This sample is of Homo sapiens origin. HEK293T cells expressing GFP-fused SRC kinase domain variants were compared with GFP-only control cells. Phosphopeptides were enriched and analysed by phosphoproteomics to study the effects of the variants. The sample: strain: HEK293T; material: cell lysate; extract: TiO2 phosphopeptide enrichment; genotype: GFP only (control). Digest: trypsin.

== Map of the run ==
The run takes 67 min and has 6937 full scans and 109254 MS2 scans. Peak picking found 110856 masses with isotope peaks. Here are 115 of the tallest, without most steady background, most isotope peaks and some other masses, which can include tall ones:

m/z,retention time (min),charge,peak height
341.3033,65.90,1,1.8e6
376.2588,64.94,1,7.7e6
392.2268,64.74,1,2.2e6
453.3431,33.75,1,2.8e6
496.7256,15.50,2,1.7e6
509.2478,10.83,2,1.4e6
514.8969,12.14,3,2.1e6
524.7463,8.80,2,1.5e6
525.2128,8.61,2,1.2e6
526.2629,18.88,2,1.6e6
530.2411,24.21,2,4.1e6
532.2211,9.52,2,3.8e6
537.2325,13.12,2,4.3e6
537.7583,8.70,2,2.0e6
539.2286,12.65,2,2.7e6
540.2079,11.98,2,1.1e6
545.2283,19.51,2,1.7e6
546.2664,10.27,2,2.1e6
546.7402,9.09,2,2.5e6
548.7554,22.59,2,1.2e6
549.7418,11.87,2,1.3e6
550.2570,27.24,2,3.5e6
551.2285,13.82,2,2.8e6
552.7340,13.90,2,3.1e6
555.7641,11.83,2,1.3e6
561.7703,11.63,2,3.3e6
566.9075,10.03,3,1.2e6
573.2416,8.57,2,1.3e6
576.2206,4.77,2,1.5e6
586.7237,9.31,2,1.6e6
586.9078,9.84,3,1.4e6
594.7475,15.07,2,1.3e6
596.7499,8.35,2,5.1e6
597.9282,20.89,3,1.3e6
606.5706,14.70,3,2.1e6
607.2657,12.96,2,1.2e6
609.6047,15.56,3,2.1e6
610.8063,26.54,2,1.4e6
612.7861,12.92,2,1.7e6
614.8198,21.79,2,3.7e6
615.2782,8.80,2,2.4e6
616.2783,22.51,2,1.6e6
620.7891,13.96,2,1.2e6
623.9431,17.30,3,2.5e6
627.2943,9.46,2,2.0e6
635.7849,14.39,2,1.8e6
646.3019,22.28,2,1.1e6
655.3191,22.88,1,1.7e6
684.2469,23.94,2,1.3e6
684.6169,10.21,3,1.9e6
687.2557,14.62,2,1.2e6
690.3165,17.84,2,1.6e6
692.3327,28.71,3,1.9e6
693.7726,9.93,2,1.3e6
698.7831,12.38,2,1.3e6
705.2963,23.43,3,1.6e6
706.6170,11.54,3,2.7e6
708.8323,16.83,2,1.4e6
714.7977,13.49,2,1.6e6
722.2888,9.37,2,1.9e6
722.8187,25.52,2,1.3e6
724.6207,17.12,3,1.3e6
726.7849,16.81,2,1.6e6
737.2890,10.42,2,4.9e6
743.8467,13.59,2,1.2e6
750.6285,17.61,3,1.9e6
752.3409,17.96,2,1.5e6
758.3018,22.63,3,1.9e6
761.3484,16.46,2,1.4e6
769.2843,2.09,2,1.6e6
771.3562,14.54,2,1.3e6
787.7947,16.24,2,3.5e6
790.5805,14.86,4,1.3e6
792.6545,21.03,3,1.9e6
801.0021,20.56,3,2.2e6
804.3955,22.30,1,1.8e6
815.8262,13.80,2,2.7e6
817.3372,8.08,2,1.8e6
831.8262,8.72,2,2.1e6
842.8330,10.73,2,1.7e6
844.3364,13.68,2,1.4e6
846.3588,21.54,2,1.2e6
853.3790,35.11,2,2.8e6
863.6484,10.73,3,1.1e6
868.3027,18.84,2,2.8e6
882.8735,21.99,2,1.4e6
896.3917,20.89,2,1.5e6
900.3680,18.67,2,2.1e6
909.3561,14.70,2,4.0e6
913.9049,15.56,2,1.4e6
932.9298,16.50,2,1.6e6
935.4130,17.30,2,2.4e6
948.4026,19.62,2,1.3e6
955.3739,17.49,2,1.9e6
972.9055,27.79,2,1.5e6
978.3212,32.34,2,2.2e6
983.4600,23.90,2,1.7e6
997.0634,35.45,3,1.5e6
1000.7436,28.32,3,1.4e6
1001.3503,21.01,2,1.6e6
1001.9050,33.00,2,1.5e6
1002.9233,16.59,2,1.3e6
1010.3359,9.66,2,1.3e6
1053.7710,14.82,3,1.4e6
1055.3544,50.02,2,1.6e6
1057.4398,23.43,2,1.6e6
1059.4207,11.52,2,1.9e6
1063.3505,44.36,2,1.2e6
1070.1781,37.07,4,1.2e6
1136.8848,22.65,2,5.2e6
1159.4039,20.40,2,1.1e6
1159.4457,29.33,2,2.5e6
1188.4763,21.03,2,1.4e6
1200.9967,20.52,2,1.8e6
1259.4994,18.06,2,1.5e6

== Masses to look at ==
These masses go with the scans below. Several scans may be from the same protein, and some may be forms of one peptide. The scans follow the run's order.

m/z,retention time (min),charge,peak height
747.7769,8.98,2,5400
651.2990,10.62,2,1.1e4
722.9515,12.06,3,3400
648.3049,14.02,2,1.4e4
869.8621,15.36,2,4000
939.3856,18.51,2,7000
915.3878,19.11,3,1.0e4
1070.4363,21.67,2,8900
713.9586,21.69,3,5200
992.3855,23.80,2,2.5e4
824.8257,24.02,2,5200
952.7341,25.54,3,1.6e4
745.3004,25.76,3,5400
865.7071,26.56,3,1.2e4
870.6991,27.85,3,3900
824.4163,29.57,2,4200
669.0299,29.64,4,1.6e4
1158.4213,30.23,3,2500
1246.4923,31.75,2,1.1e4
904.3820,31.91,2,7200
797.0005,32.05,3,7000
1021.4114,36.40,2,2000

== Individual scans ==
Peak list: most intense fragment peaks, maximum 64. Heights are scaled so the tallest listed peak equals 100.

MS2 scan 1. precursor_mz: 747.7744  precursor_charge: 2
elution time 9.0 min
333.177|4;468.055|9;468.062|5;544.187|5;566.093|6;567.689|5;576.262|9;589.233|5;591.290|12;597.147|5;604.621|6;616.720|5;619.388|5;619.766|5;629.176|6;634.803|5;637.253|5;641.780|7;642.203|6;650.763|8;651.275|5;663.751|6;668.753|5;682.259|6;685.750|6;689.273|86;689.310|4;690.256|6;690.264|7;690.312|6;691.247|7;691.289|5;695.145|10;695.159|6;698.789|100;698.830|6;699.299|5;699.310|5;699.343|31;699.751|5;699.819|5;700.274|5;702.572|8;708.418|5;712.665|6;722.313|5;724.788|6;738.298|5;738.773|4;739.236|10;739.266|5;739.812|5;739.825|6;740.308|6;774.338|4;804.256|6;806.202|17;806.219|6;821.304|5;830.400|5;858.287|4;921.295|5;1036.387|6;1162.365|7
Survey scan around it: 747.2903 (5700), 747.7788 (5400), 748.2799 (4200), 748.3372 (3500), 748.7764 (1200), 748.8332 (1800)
Likeliest peptide: DSDRYS(ph)DNEEGK 0.70
From: Lamina-associated polypeptide 2, isoform alpha (TMPO, P42166), if the peptide is right
Peaks accounted for: y3 (333.177), y5 (576.262), y9^2+ (589.233), b5 (637.253), y11^2+ (690.256), y6 (691.289), precursor-98^2+ (698.789), precursor-18^2+ (738.773), b6 (804.256), b7-98 (821.304), y7 (858.287), b9 (1162.365)

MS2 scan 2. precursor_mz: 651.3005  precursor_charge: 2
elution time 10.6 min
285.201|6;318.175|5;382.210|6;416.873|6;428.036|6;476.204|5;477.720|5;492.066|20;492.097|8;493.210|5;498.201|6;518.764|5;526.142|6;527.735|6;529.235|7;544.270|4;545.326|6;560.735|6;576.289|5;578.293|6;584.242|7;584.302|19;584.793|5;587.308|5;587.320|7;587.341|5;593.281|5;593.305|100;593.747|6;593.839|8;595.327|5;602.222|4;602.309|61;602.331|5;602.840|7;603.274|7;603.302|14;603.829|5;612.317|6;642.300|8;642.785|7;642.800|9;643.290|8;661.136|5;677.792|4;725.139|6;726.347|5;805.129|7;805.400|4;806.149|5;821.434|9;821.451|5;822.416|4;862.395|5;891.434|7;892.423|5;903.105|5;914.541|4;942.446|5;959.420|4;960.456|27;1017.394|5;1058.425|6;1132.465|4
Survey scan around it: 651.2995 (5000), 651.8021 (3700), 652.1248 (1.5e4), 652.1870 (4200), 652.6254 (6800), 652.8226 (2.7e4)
Likeliest peptide: RKEENFSS(ph)PK 0.85
From: Structural maintenance of chromosomes protein 6 (SMC6, Q96SB8)
Peaks accounted for: b2 (285.201), y4 (498.201), precursor-98^2+ (602.309), precursor-18^2+ (642.300), precursor-17^2+ (642.785), precursor-18^2+ isotope (642.800), precursor-17^2+ isotope (643.290), b7 (891.434), b8-98 (960.456), y8 (1017.394), b8 (1058.425)

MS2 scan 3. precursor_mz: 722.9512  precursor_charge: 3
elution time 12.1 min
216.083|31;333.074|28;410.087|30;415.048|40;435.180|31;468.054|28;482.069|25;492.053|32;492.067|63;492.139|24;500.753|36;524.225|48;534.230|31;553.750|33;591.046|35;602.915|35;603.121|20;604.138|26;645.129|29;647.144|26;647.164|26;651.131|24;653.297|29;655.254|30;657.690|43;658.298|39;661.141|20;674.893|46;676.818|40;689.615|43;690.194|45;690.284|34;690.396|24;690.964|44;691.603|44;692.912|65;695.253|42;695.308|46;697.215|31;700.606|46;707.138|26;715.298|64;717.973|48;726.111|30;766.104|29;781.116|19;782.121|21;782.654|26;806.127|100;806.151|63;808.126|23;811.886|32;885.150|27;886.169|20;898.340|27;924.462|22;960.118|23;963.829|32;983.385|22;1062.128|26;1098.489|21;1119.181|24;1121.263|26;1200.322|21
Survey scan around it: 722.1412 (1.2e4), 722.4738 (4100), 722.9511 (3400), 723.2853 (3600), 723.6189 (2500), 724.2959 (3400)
Likeliest peptide: no reliable match

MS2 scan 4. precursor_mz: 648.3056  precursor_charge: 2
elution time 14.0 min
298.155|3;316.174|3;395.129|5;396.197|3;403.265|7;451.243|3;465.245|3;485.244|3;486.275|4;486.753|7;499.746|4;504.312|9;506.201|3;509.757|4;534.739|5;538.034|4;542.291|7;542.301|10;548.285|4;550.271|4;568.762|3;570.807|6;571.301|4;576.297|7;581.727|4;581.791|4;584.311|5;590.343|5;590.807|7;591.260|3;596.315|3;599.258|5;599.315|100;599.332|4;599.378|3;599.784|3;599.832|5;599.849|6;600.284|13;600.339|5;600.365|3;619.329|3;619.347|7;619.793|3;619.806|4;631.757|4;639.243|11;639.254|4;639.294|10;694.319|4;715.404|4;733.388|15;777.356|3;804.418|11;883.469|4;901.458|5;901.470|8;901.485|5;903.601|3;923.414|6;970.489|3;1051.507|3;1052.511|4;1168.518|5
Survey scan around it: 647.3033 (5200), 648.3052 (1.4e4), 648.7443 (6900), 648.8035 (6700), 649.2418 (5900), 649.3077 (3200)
Likeliest peptide: GGLS(ph)PANDTGAKK 0.99
From: Glycylpeptide N-tetradecanoyltransferase 1 (NMT1, P30419)
Peaks accounted for: b4 (395.129), y4 (403.265), y9^2+ (451.243), b6-98 (465.245), y5 (504.312), y10^2+ (534.739), y11-98^2+ (542.291), y12-98^2+ (570.807), precursor-98^2+ (599.315), y6 (619.347), y12^2+ (619.793), precursor-18^2+ (639.294), b8-98 (694.319), y7 (733.388), y8 (804.418), y9-18 (883.469), y9 (901.470), b11-98 (923.414), y10-98 (970.489), b12-98 (1051.507), b12-98 isotope (1052.511)

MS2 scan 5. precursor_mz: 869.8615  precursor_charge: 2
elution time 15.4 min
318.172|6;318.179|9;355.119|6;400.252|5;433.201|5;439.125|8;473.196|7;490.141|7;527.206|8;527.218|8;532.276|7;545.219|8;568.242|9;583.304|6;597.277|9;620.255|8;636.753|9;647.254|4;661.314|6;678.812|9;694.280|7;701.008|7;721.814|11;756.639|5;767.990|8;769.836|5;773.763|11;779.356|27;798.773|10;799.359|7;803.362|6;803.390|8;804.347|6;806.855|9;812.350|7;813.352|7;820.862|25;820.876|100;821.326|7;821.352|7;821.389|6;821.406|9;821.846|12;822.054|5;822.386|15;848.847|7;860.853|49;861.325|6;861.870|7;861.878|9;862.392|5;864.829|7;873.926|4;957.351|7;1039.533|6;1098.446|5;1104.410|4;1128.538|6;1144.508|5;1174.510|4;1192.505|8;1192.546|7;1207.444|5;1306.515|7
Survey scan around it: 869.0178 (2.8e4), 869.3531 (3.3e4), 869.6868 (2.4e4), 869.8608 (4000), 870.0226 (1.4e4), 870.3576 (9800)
Likeliest peptide: T(ph)PTSQHNTMEVDGNK 0.85
From: Transcription factor SOX-5 (SOX5, P35711)
Peaks accounted for: y3 (318.179), y4 (433.201), y5 (532.276), y6 (661.314), y13-18^2+ (721.814), y14^2+ (779.356), precursor-98^2+ (820.876), precursor-18^2+ (860.853), y10 (1144.508), b10 (1207.444), b11 (1306.515)

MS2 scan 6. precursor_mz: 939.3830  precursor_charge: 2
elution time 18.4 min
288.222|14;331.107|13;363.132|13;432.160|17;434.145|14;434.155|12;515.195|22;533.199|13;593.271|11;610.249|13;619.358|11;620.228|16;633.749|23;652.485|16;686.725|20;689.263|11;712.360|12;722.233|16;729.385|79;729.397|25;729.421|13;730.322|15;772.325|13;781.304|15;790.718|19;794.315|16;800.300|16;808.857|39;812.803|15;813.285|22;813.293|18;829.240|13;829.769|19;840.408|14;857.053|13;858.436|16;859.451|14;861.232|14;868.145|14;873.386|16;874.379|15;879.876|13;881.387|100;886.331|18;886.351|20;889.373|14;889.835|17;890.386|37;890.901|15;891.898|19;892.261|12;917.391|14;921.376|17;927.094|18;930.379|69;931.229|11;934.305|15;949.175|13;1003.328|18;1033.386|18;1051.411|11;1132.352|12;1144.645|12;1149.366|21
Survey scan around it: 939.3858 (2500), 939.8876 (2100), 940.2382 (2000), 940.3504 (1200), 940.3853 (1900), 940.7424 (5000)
Likeliest peptide: C(cam)TSTTSSQS(ph)EPSEQLR 0.25 or C(cam)TSTTSS(ph)QSEPSEQLR 0.15 or C(cam)TSTTS(ph)SQSEPSEQLR 0.10
From: Helicase ARIP4 (RAD54L2, Q9Y4B4), if the peptide is right
Peaks accounted for (first sequence): b3-18 (331.107), b4-18 (432.160), b5-18 (533.199), b6-18 (620.228), y6-17 (712.360), y6 (729.385), y14^2+ (808.857), y7-18 (840.408), y7 (858.436), precursor-98^2+ (890.386), precursor-18^2+ (930.379), b10-98 (1051.411), b10-17 (1132.352), b10 (1149.366)

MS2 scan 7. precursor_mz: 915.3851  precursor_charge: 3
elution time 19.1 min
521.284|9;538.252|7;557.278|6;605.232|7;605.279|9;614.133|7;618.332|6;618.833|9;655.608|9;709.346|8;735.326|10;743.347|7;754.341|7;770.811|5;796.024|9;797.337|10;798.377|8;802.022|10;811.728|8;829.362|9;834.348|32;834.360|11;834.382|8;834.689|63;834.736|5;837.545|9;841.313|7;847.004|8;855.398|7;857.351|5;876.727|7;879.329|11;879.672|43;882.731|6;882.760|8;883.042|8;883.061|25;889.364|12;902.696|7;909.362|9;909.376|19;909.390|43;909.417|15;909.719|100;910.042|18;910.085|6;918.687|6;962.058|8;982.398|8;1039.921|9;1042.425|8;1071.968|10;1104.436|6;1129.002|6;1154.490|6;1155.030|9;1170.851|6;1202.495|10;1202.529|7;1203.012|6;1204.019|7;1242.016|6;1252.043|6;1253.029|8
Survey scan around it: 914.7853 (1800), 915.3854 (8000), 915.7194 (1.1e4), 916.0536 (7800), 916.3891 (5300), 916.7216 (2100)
Likeliest peptide: ENPPVEDSS(ph)DEDDKRNQGNLYDK 0.45 or ENPPVEDS(ph)SDEDDKRNQGNLYDK 0.40
From: Dolichyl-diphosphooligosaccharide--protein glycosyltransferase subunit STT3B (STT3B, Q8TCJ2)
Peaks accounted for (first sequence): PPVED internal (538.252), y10^2+ (618.332), y10^2+ isotope (618.833), y6 (709.346), y21^3+ (834.348), y21^3+ isotope (834.689), y14^2+ (855.398), precursor-98^3+ (882.731), precursor-18^3+ (909.376), precursor-17^3+ (909.719), y16^2+ (982.398), y17^2+ (1039.921), y18^2+ (1104.436), y20^2+ (1202.495), b21^2+ (1242.016)

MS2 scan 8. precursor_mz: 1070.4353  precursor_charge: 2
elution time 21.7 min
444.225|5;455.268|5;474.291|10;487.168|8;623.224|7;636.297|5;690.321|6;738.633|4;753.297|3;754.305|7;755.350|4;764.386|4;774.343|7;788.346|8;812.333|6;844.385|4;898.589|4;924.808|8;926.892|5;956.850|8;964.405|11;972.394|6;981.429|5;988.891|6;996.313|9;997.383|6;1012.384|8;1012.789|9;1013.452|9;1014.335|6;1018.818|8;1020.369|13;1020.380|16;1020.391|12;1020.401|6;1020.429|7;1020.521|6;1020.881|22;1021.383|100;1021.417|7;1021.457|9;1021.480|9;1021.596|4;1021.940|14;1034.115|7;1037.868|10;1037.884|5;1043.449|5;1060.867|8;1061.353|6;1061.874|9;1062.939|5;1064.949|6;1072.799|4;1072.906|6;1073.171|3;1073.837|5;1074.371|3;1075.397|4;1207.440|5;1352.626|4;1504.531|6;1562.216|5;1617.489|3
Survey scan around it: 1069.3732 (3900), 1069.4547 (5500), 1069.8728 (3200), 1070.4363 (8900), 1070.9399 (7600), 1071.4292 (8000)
Likeliest peptide: RTADSSSS(ph)EDEEEYVVEK 0.35 or RTADS(ph)SSSEDEEEYVVEK 0.20 or RTADSSS(ph)SEDEEEYVVEK 0.15 or RTADSS(ph)SSEDEEEYVVEK 0.15
From: Chromobox protein homolog 5 (CBX5, P45973)
Peaks accounted for (first sequence): b4 (444.225), y4 (474.291), b11^2+ (623.224), b8-98 (774.343), b17^2+ (997.383), precursor-98^2+ (1021.457)

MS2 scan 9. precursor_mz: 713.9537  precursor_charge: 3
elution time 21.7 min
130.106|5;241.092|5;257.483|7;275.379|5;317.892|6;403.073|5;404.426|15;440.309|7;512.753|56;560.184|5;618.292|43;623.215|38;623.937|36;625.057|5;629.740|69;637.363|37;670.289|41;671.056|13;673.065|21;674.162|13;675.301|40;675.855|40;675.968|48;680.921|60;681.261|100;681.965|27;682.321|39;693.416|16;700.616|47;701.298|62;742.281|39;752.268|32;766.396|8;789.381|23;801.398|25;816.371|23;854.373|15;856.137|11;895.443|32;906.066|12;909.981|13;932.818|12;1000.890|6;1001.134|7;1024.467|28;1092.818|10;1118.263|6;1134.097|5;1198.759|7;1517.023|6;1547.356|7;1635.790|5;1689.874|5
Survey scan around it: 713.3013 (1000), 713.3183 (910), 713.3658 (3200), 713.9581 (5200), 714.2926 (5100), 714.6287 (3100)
Likeliest peptide: RTADSSSS(ph)EDEEEYVVEK 0.45 or RTADSSS(ph)SEDEEEYVVEK 0.40
From: Chromobox protein homolog 5 (CBX5, P45973)
Peaks accounted for (first sequence): y8^2+ (512.753), b6 (618.292), b11^2+ (623.215), y5 (637.363), b13^2+ (752.268), y6 (766.396), y7 (895.443), y8 (1024.467)

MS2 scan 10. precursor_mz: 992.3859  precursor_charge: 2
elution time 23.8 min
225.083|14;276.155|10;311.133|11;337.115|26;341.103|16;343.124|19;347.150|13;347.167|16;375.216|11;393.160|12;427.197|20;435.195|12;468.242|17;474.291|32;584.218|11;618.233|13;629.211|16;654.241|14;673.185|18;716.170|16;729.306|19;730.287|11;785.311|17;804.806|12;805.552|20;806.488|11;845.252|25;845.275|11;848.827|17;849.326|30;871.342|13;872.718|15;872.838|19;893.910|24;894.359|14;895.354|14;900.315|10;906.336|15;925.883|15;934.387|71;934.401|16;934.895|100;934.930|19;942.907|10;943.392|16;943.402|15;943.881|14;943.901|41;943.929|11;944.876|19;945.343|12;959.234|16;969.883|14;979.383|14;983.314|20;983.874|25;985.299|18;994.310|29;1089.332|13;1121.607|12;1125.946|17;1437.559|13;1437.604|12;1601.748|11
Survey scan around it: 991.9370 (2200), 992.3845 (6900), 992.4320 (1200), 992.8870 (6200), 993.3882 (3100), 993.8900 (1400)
Likeliest peptide: TADSSSS(ph)EDEEEYVVEK 0.30 or TADSSS(ph)SEDEEEYVVEK 0.20 or TADSS(ph)SSEDEEEYVVEK 0.15 or TADS(ph)SSSEDEEEYVVEK 0.15
From: Chromobox protein homolog 5 (CBX5, P45973), if the peptide is right
Peaks accounted for (first sequence): y2 (276.155), y4 (474.291), b7-98 (618.233), b8 (845.252), y14^2+ (848.827), y14^2+ isotope (849.326), y15^2+ (906.336), precursor-98^2+ (943.392), precursor-17^2+ (983.874), b10 (1089.332)

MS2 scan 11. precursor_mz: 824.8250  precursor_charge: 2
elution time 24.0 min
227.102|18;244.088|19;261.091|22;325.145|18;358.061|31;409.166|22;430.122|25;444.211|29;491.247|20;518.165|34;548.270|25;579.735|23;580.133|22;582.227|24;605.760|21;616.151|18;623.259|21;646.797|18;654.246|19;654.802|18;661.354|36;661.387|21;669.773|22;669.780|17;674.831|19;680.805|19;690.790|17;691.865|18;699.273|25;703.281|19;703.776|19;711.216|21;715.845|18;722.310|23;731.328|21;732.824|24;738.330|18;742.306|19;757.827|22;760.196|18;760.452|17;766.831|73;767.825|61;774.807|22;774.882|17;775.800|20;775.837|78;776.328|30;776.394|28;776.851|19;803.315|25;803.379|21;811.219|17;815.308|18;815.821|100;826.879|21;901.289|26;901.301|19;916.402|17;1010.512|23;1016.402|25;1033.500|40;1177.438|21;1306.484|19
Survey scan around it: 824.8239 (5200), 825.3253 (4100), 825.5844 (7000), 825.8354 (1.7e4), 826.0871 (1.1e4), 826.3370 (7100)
Likeliest peptide: ENVEYIEREES(ph)DG 0.99
From: Zinc finger Ran-binding domain-containing protein 2 (ZRANB2, O95218)
Peaks accounted for: b3-18 (325.145), y3 (358.061), y5-98 (518.165), y5 (616.151), b11-98^2+ (680.805), y11^2+ (703.281), b6-17 (731.328), b12-98^2+ (738.330), precursor-98^2+ (775.837), y7-98 (803.315), precursor-18^2+ (815.821), y7 (901.289), y8-98 (916.402), b8 (1033.500), y9 (1177.438), y10 (1306.484)

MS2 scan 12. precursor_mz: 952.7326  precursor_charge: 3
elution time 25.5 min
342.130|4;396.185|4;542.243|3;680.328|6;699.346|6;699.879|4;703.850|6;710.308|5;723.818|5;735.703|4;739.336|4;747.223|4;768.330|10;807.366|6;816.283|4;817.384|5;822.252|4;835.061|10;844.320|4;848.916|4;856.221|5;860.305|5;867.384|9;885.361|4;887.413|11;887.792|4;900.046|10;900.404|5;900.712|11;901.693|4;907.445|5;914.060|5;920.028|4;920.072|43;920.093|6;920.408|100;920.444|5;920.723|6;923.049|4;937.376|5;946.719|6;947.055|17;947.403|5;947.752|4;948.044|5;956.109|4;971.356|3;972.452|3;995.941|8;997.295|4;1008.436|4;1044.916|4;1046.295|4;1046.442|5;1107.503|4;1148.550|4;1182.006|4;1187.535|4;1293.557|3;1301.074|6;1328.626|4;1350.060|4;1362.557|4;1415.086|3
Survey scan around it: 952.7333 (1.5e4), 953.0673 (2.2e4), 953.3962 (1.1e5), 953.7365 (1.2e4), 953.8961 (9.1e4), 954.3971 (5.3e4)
Likeliest peptide: no peptide assigned

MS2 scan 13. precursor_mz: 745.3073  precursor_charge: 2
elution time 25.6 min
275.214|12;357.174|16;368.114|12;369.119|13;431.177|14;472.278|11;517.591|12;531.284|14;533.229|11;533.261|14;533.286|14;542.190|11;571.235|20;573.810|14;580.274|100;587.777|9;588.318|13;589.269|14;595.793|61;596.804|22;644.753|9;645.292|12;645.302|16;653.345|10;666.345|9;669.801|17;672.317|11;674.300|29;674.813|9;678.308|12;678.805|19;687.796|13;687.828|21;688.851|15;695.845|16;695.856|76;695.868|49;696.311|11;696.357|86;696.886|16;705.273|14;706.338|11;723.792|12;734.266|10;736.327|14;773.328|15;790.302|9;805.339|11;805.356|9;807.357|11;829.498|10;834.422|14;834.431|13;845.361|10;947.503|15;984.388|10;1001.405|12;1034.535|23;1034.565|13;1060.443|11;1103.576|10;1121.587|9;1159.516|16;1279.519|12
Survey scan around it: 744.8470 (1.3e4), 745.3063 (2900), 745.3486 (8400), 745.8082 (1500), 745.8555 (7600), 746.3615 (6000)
Likeliest peptide: PNSMDTANTS(ph)PFK 0.55 or PNSMDTANT(ph)SPFK 0.05
From: Ras GTPase-activating protein nGAP (RASAL2, Q9UJF2), if the peptide is right
Peaks accounted for (first sequence): precursor-98^2+ (696.311), y6 (773.328), b10-98 (1001.405), y9 (1060.443)

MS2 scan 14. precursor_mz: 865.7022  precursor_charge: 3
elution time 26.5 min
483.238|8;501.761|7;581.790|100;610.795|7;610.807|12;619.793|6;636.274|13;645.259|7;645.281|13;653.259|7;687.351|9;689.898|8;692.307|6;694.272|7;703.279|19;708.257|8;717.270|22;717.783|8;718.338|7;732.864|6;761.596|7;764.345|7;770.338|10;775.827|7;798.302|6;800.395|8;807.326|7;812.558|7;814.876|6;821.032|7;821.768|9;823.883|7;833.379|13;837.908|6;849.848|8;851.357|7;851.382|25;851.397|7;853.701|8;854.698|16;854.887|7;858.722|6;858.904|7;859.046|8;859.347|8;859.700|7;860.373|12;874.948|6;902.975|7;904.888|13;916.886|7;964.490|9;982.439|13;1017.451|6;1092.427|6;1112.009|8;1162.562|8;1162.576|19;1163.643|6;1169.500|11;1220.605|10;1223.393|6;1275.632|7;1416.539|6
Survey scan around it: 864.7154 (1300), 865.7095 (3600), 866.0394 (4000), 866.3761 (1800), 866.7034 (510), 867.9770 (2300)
Likeliest peptide: EQGTES(ph)RSST(ph)PLPTISSSAENTR 0.15 or EQGTESRS(ph)ST(ph)PLPTISSSAENTR 0.15 or EQGTESRSS(ph)T(ph)PLPTISSSAENTR 0.10 or EQGTES(ph)RSS(ph)TPLPTISSSAENTR 0.10
From: Lamina-associated polypeptide 2, isoform alpha (TMPO, P42166), if the peptide is right
Peaks accounted for (first sequence): y11^2+ (581.790), b12-18^2+ (708.257), b12^2+ (717.270), y7 (764.345), b7-98 (770.338), b14-18^2+ (807.326), b15-98^2+ (823.883), y8-18 (833.379), y8 (851.382), precursor-18^3+ (859.700), y18-17^2+ (1017.451), y11 (1162.576), y21^2+ (1169.500), b10 (1223.393), y12 (1275.632)

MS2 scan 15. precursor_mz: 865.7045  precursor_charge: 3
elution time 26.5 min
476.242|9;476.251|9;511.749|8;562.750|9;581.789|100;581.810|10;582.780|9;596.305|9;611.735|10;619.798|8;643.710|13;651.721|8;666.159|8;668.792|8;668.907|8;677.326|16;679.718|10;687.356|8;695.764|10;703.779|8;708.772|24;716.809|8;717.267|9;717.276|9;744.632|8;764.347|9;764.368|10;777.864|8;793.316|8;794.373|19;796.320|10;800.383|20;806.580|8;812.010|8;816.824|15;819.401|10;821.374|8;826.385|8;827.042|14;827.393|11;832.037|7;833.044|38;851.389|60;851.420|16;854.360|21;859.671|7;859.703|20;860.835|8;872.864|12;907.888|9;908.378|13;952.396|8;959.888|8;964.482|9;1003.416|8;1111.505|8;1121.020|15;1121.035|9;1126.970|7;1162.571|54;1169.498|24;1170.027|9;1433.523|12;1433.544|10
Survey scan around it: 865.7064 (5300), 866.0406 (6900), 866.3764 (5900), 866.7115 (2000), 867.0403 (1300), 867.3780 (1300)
Likeliest peptide: EQGTES(ph)RSST(ph)PLPTISSSAENTR 0.20 or EQGT(ph)ESRSST(ph)PLPTISSSAENTR 0.10 or EQGTESRSS(ph)T(ph)PLPTISSSAENTR 0.10 or EQGTES(ph)RSS(ph)TPLPTISSSAENTR 0.10
From: Lamina-associated polypeptide 2, isoform alpha (TMPO, P42166), if the peptide is right
Peaks accounted for (first sequence): y11^2+ (581.789), b11-98^2+ (611.735), b11-18^2+ (651.721), y6 (677.326), b13-98^2+ (716.809), b12^2+ (717.267), y7 (764.347), precursor-98^3+ (833.044), y8 (851.389), precursor-18^3+ (859.703), b15^2+ (872.864), b17^2+ (959.888), y9 (964.482), b18^2+ (1003.416), b21-98^2+ (1111.505), y11 (1162.571), y21^2+ (1169.498), b12 (1433.544)

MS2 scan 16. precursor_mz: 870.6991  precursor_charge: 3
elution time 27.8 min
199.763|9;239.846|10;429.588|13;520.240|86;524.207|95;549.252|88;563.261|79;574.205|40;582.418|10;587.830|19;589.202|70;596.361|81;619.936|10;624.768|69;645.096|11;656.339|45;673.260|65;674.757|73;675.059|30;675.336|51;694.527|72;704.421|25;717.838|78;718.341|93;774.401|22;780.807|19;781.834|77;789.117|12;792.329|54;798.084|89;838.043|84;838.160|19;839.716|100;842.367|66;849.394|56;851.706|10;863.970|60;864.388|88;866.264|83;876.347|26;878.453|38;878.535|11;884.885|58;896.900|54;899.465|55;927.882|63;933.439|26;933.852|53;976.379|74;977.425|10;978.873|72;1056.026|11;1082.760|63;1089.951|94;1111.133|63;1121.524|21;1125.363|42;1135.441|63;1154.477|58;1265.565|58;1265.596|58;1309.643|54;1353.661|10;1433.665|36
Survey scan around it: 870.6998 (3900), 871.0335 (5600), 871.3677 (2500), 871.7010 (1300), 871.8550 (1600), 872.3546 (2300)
Likeliest peptide: VLENGEDHGVAGSPAS(ph)PAS(ph)IEEER 0.65 or VLENGEDHGVAGS(ph)PAS(ph)PASIEEER 0.20
From: Bromodomain and PHD finger-containing protein 3 (BRPF3, Q9ULD4)
Peaks accounted for (first sequence): y9^2+ (589.202), b13-17^2+ (624.768), y11^2+ (673.260), y5 (675.336), y14^2+ (780.807), b16-17^2+ (792.329), precursor-98^3+ (838.043), b18^2+ (884.885), y18-17^2+ (976.379), b11 (1121.524), b13 (1265.565), b15 (1433.665)

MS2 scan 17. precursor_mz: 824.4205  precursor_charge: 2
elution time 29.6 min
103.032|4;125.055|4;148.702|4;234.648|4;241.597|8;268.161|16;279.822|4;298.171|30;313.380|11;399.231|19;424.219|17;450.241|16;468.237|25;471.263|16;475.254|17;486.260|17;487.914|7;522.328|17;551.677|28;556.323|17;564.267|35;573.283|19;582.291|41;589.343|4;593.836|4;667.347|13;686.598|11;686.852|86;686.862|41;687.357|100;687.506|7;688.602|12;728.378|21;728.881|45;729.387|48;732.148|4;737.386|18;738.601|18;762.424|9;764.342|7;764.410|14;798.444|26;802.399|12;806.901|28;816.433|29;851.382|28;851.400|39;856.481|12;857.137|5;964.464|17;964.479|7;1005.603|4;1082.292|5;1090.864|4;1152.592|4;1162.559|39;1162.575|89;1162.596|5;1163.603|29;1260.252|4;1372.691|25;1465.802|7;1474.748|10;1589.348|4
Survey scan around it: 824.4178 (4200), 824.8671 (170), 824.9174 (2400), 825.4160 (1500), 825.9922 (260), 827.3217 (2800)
Likeliest peptide: SSTPLPTISSSAENTR 0.90
From: Lamina-associated polypeptide 2, isoform alpha (TMPO, P42166)
Peaks accounted for: b5-18 (468.237), b5 (486.260), PLPTI internal (522.328), y11-17^2+ (573.283), y13^2+ (686.862), y14-18^2+ (728.378), y14-17^2+ (728.881), y14-17^2+ isotope (729.387), y14^2+ (737.386), y7 (764.342), y8 (851.382), y9 (964.464), y11 (1162.575), y13 (1372.691)

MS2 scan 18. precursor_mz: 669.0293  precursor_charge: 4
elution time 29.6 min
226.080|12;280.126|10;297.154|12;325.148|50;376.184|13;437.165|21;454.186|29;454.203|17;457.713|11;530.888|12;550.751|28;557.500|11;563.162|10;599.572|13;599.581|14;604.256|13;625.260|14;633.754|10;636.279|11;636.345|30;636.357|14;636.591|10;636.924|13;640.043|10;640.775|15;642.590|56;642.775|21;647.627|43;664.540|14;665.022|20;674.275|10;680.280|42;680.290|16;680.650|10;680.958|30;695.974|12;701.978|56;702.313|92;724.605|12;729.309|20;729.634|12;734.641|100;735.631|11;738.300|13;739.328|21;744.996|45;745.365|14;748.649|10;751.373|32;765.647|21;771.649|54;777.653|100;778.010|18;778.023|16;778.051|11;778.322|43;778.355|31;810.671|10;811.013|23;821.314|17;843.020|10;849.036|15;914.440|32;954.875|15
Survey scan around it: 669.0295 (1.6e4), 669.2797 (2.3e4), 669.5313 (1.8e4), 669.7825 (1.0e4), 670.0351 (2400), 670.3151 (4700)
Likeliest peptide: ENVEYIEREES(ph)DGEYDEFGRK 0.80 or ENVEY(ph)IEREESDGEYDEFGRK 0.20
From: Zinc finger Ran-binding domain-containing protein 2 (ZRANB2, O95218)
Peaks accounted for (first sequence): b2-18 (226.080), b3-18 (325.148), y6^2+ (376.184), b4-18 (454.186), y7^2+ (457.713), y9^2+ (550.751), y14^3+ (599.572), y5 (636.345), y15^3+ (642.590), y11-98^2+ (642.775), y16^3+ (680.280), y17^3+ (734.641), y6 (751.373), y18^3+ (777.653), y19^3+ (810.671), y19^3+ isotope (811.013), y7 (914.440), y15-17^2+ (954.875)

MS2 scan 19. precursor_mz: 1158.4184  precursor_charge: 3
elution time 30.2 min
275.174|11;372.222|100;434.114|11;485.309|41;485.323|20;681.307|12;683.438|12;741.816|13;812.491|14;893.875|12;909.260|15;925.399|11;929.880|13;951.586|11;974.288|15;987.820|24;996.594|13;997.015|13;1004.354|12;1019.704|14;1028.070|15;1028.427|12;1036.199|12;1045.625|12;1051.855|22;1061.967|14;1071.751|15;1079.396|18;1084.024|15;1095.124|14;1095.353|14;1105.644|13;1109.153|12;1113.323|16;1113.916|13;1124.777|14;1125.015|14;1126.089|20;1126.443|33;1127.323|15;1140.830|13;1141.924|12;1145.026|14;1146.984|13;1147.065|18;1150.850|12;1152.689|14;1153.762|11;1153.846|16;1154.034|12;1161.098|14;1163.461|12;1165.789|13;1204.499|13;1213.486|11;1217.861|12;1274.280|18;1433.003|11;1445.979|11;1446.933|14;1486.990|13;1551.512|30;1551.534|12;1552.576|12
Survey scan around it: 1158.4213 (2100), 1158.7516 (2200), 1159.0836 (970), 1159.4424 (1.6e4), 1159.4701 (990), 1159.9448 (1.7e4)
Likeliest peptide: EVEEDSEDEEMSEDEEDDS(ph)S(ph)GEEVVIPQK 0.20 or EVEEDS(ph)EDEEMSEDEEDDSS(ph)GEEVVIPQK 0.10 or EVEEDSEDEEMS(ph)EDEEDDSS(ph)GEEVVIPQK 0.10 or EVEEDS(ph)EDEEMSEDEEDDS(ph)SGEEVVIPQK 0.10
From: Nucleolin (NCL, P19338), if the peptide is right
Peaks accounted for (first sequence): y2 (275.174), y3 (372.222), y4 (485.309), y6 (683.438), y7 (812.491), y19^2+ (1141.924)

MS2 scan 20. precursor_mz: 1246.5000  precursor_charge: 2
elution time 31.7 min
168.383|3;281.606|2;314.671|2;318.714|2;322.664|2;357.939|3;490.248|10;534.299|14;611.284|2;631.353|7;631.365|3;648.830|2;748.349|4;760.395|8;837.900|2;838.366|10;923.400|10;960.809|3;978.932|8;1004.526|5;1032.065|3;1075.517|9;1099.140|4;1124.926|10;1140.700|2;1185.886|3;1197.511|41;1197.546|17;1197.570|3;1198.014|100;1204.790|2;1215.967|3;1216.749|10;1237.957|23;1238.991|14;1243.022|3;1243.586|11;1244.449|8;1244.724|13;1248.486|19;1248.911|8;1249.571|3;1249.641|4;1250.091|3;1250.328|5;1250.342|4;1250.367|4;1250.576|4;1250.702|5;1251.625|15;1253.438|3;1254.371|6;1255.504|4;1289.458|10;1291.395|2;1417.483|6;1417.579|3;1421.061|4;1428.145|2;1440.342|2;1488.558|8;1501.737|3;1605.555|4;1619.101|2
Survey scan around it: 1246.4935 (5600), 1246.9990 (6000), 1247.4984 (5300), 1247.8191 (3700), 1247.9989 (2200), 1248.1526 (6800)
Likeliest peptide: unassigned

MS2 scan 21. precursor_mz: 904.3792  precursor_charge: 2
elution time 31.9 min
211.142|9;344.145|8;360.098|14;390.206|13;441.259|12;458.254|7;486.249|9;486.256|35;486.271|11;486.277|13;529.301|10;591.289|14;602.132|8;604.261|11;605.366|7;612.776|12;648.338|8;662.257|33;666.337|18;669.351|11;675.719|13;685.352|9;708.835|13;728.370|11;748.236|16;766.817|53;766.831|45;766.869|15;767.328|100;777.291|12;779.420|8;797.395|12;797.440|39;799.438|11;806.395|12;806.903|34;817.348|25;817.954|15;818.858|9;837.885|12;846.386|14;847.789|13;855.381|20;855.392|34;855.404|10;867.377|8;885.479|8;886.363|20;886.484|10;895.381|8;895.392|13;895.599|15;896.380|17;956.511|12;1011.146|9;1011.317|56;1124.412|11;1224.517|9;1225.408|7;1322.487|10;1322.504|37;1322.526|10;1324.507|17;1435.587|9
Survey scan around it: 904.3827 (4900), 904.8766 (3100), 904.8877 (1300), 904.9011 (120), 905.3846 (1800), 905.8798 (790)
Relative to scan 17, this peptide measures about 159.92 Da heavier. The peaks in common include that scan's b5. Moved by the same mass, divided by the ion's charge: that scan's y8 to 1011.317, y11 to 1322.504, y13^2+ to 766.817, y14^2+ to 817.348.
Likeliest peptide: SSTPLPTISS(ph)S(ph)AENTR 0.55 or SSTPLPTIS(ph)SS(ph)AENTR 0.15 or SSTPLPTIS(ph)S(ph)SAENTR 0.10
From: Lamina-associated polypeptide 2, isoform alpha (TMPO, P42166), if the peptide is right
Peaks accounted for (first sequence): y3 (390.206), b5 (486.256), y13^2+ (766.817), b8 (797.440), y14^2+ (817.348), precursor-98^2+ (855.392), precursor-18^2+ (895.381), y8 (1011.317), y9 (1124.412), y11-98 (1224.517), y11 (1322.504), y12 (1435.587)

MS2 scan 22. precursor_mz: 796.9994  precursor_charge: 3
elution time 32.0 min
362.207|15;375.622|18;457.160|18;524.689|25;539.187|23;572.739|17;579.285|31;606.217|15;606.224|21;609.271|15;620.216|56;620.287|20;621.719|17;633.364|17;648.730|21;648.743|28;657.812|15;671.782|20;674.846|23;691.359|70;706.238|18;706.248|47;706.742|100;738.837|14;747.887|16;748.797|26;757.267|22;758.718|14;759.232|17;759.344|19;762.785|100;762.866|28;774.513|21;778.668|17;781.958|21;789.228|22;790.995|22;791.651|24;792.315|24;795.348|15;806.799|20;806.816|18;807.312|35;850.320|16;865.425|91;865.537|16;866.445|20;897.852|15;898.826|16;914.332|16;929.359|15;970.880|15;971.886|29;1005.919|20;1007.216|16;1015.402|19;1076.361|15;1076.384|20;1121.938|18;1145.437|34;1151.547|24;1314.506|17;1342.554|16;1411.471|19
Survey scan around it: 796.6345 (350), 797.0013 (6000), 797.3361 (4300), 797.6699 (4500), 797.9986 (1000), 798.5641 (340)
Likeliest peptide: KHSSDDY(ph)YYGDISSLESSQK 0.75 or KHSSDDYY(ph)YGDISSLESSQK 0.10 or KHSSDDYYY(ph)GDISSLESSQK 0.05
From: HMG domain-containing protein 4 (HMGXB4, Q9UGU5)
Peaks accounted for (first sequence): y3 (362.207), b7^2+ (457.160), b9^2+ (620.216), b10^2+ (648.730), y6 (691.359), b11^2+ (706.248), y13^2+ (738.837), b12^2+ (762.785), precursor-18^3+ (790.995), y8 (865.425), b15-17^2+ (897.852), b16^2+ (970.880), b8 (1076.361), b19^2+ (1121.938), b11 (1411.471)

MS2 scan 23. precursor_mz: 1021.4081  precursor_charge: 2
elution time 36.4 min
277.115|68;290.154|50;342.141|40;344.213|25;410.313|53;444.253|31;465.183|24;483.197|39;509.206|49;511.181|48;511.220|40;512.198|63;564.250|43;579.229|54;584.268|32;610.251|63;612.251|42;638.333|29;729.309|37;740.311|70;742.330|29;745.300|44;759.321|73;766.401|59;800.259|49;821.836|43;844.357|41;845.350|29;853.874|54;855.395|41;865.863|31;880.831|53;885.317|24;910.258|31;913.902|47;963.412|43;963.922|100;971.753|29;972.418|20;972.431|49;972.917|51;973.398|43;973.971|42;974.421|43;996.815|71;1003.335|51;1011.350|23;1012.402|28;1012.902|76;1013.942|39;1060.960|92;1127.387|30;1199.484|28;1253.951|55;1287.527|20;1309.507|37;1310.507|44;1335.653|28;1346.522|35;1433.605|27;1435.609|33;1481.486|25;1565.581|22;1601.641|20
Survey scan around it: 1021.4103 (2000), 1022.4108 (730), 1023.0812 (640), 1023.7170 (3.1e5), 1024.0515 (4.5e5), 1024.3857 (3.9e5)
Likeliest peptide: ESM(ox)FVFS(ph)SDDEEVTPAR 0.65 or ESM(ox)FVFSS(ph)DDEEVTPAR 0.15 or ESM(ox)FVFSSDDEEVT(ph)PAR 0.05
From: Sestrin-1 (SESN1, Q9Y6P5)
Peaks accounted for (first sequence): y4 (444.253), b4 (511.181), b5 (610.251), precursor-98^2+ (972.418), b8 (1011.350), precursor-18^2+ (1012.402), precursor-17^2+ (1012.902), b12-18 (1481.486), b14-98 (1601.641)

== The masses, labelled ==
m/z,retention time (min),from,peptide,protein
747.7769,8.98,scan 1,DSDRYS(ph)DNEEGK (uncertain),"TMPO, if the peptide is right"
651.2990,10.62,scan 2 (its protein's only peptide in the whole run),RKEENFSS(ph)PK,SMC6 (rests on one peptide)
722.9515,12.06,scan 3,unlabelled,-
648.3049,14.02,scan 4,GGLS(ph)PANDTGAKK,NMT1
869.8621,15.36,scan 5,T(ph)PTSQHNTMEVDGNK,SOX5
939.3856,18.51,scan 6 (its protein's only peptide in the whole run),C(cam)TSTTSSQS(ph)EPSEQLR (only a guess),"RAD54L2, if the peptide is right (rests on one peptide)"
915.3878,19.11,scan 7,ENPPVEDSS(ph)DEDDKRNQGNLYDK (site uncertain),STT3B
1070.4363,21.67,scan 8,RTADSSSS(ph)EDEEEYVVEK (site uncertain),CBX5
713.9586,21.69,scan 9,RTADSSSS(ph)EDEEEYVVEK (site uncertain),CBX5
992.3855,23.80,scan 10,TADSSSS(ph)EDEEEYVVEK (only a guess),"CBX5, if the peptide is right"
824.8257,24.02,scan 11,ENVEYIEREES(ph)DG,ZRANB2
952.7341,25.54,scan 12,unlabelled,-
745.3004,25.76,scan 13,PNSMDTANTS(ph)PFK (uncertain),"RASAL2, if the peptide is right"
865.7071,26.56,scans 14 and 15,EQGTES(ph)RSST(ph)PLPTISSSAENTR (only a guess),"TMPO, if the peptide is right"
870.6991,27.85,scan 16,VLENGEDHGVAGSPAS(ph)PAS(ph)IEEER (site uncertain),BRPF3
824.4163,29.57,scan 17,SSTPLPTISSSAENTR,TMPO
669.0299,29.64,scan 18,ENVEYIEREES(ph)DGEYDEFGRK (site uncertain),ZRANB2
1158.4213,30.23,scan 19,EVEEDSEDEEMSEDEEDDS(ph)S(ph)GEEVVIPQK (only a guess),"NCL, if the peptide is right"
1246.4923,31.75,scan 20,unlabelled,-
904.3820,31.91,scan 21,SSTPLPTISS(ph)S(ph)AENTR (uncertain),"TMPO, if the peptide is right"
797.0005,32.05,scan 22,KHSSDDY(ph)YYGDISSLESSQK (site uncertain),HMGXB4
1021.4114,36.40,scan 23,ESM(ox)FVFS(ph)SDDEEVTPAR (site uncertain),SESN1

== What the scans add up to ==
- Scans 11 and 18: 2 peptides of Zinc finger Ran-binding domain-containing protein 2 (ZRANB2, O95218). These scans cover residues 110-130 of its 330 residues.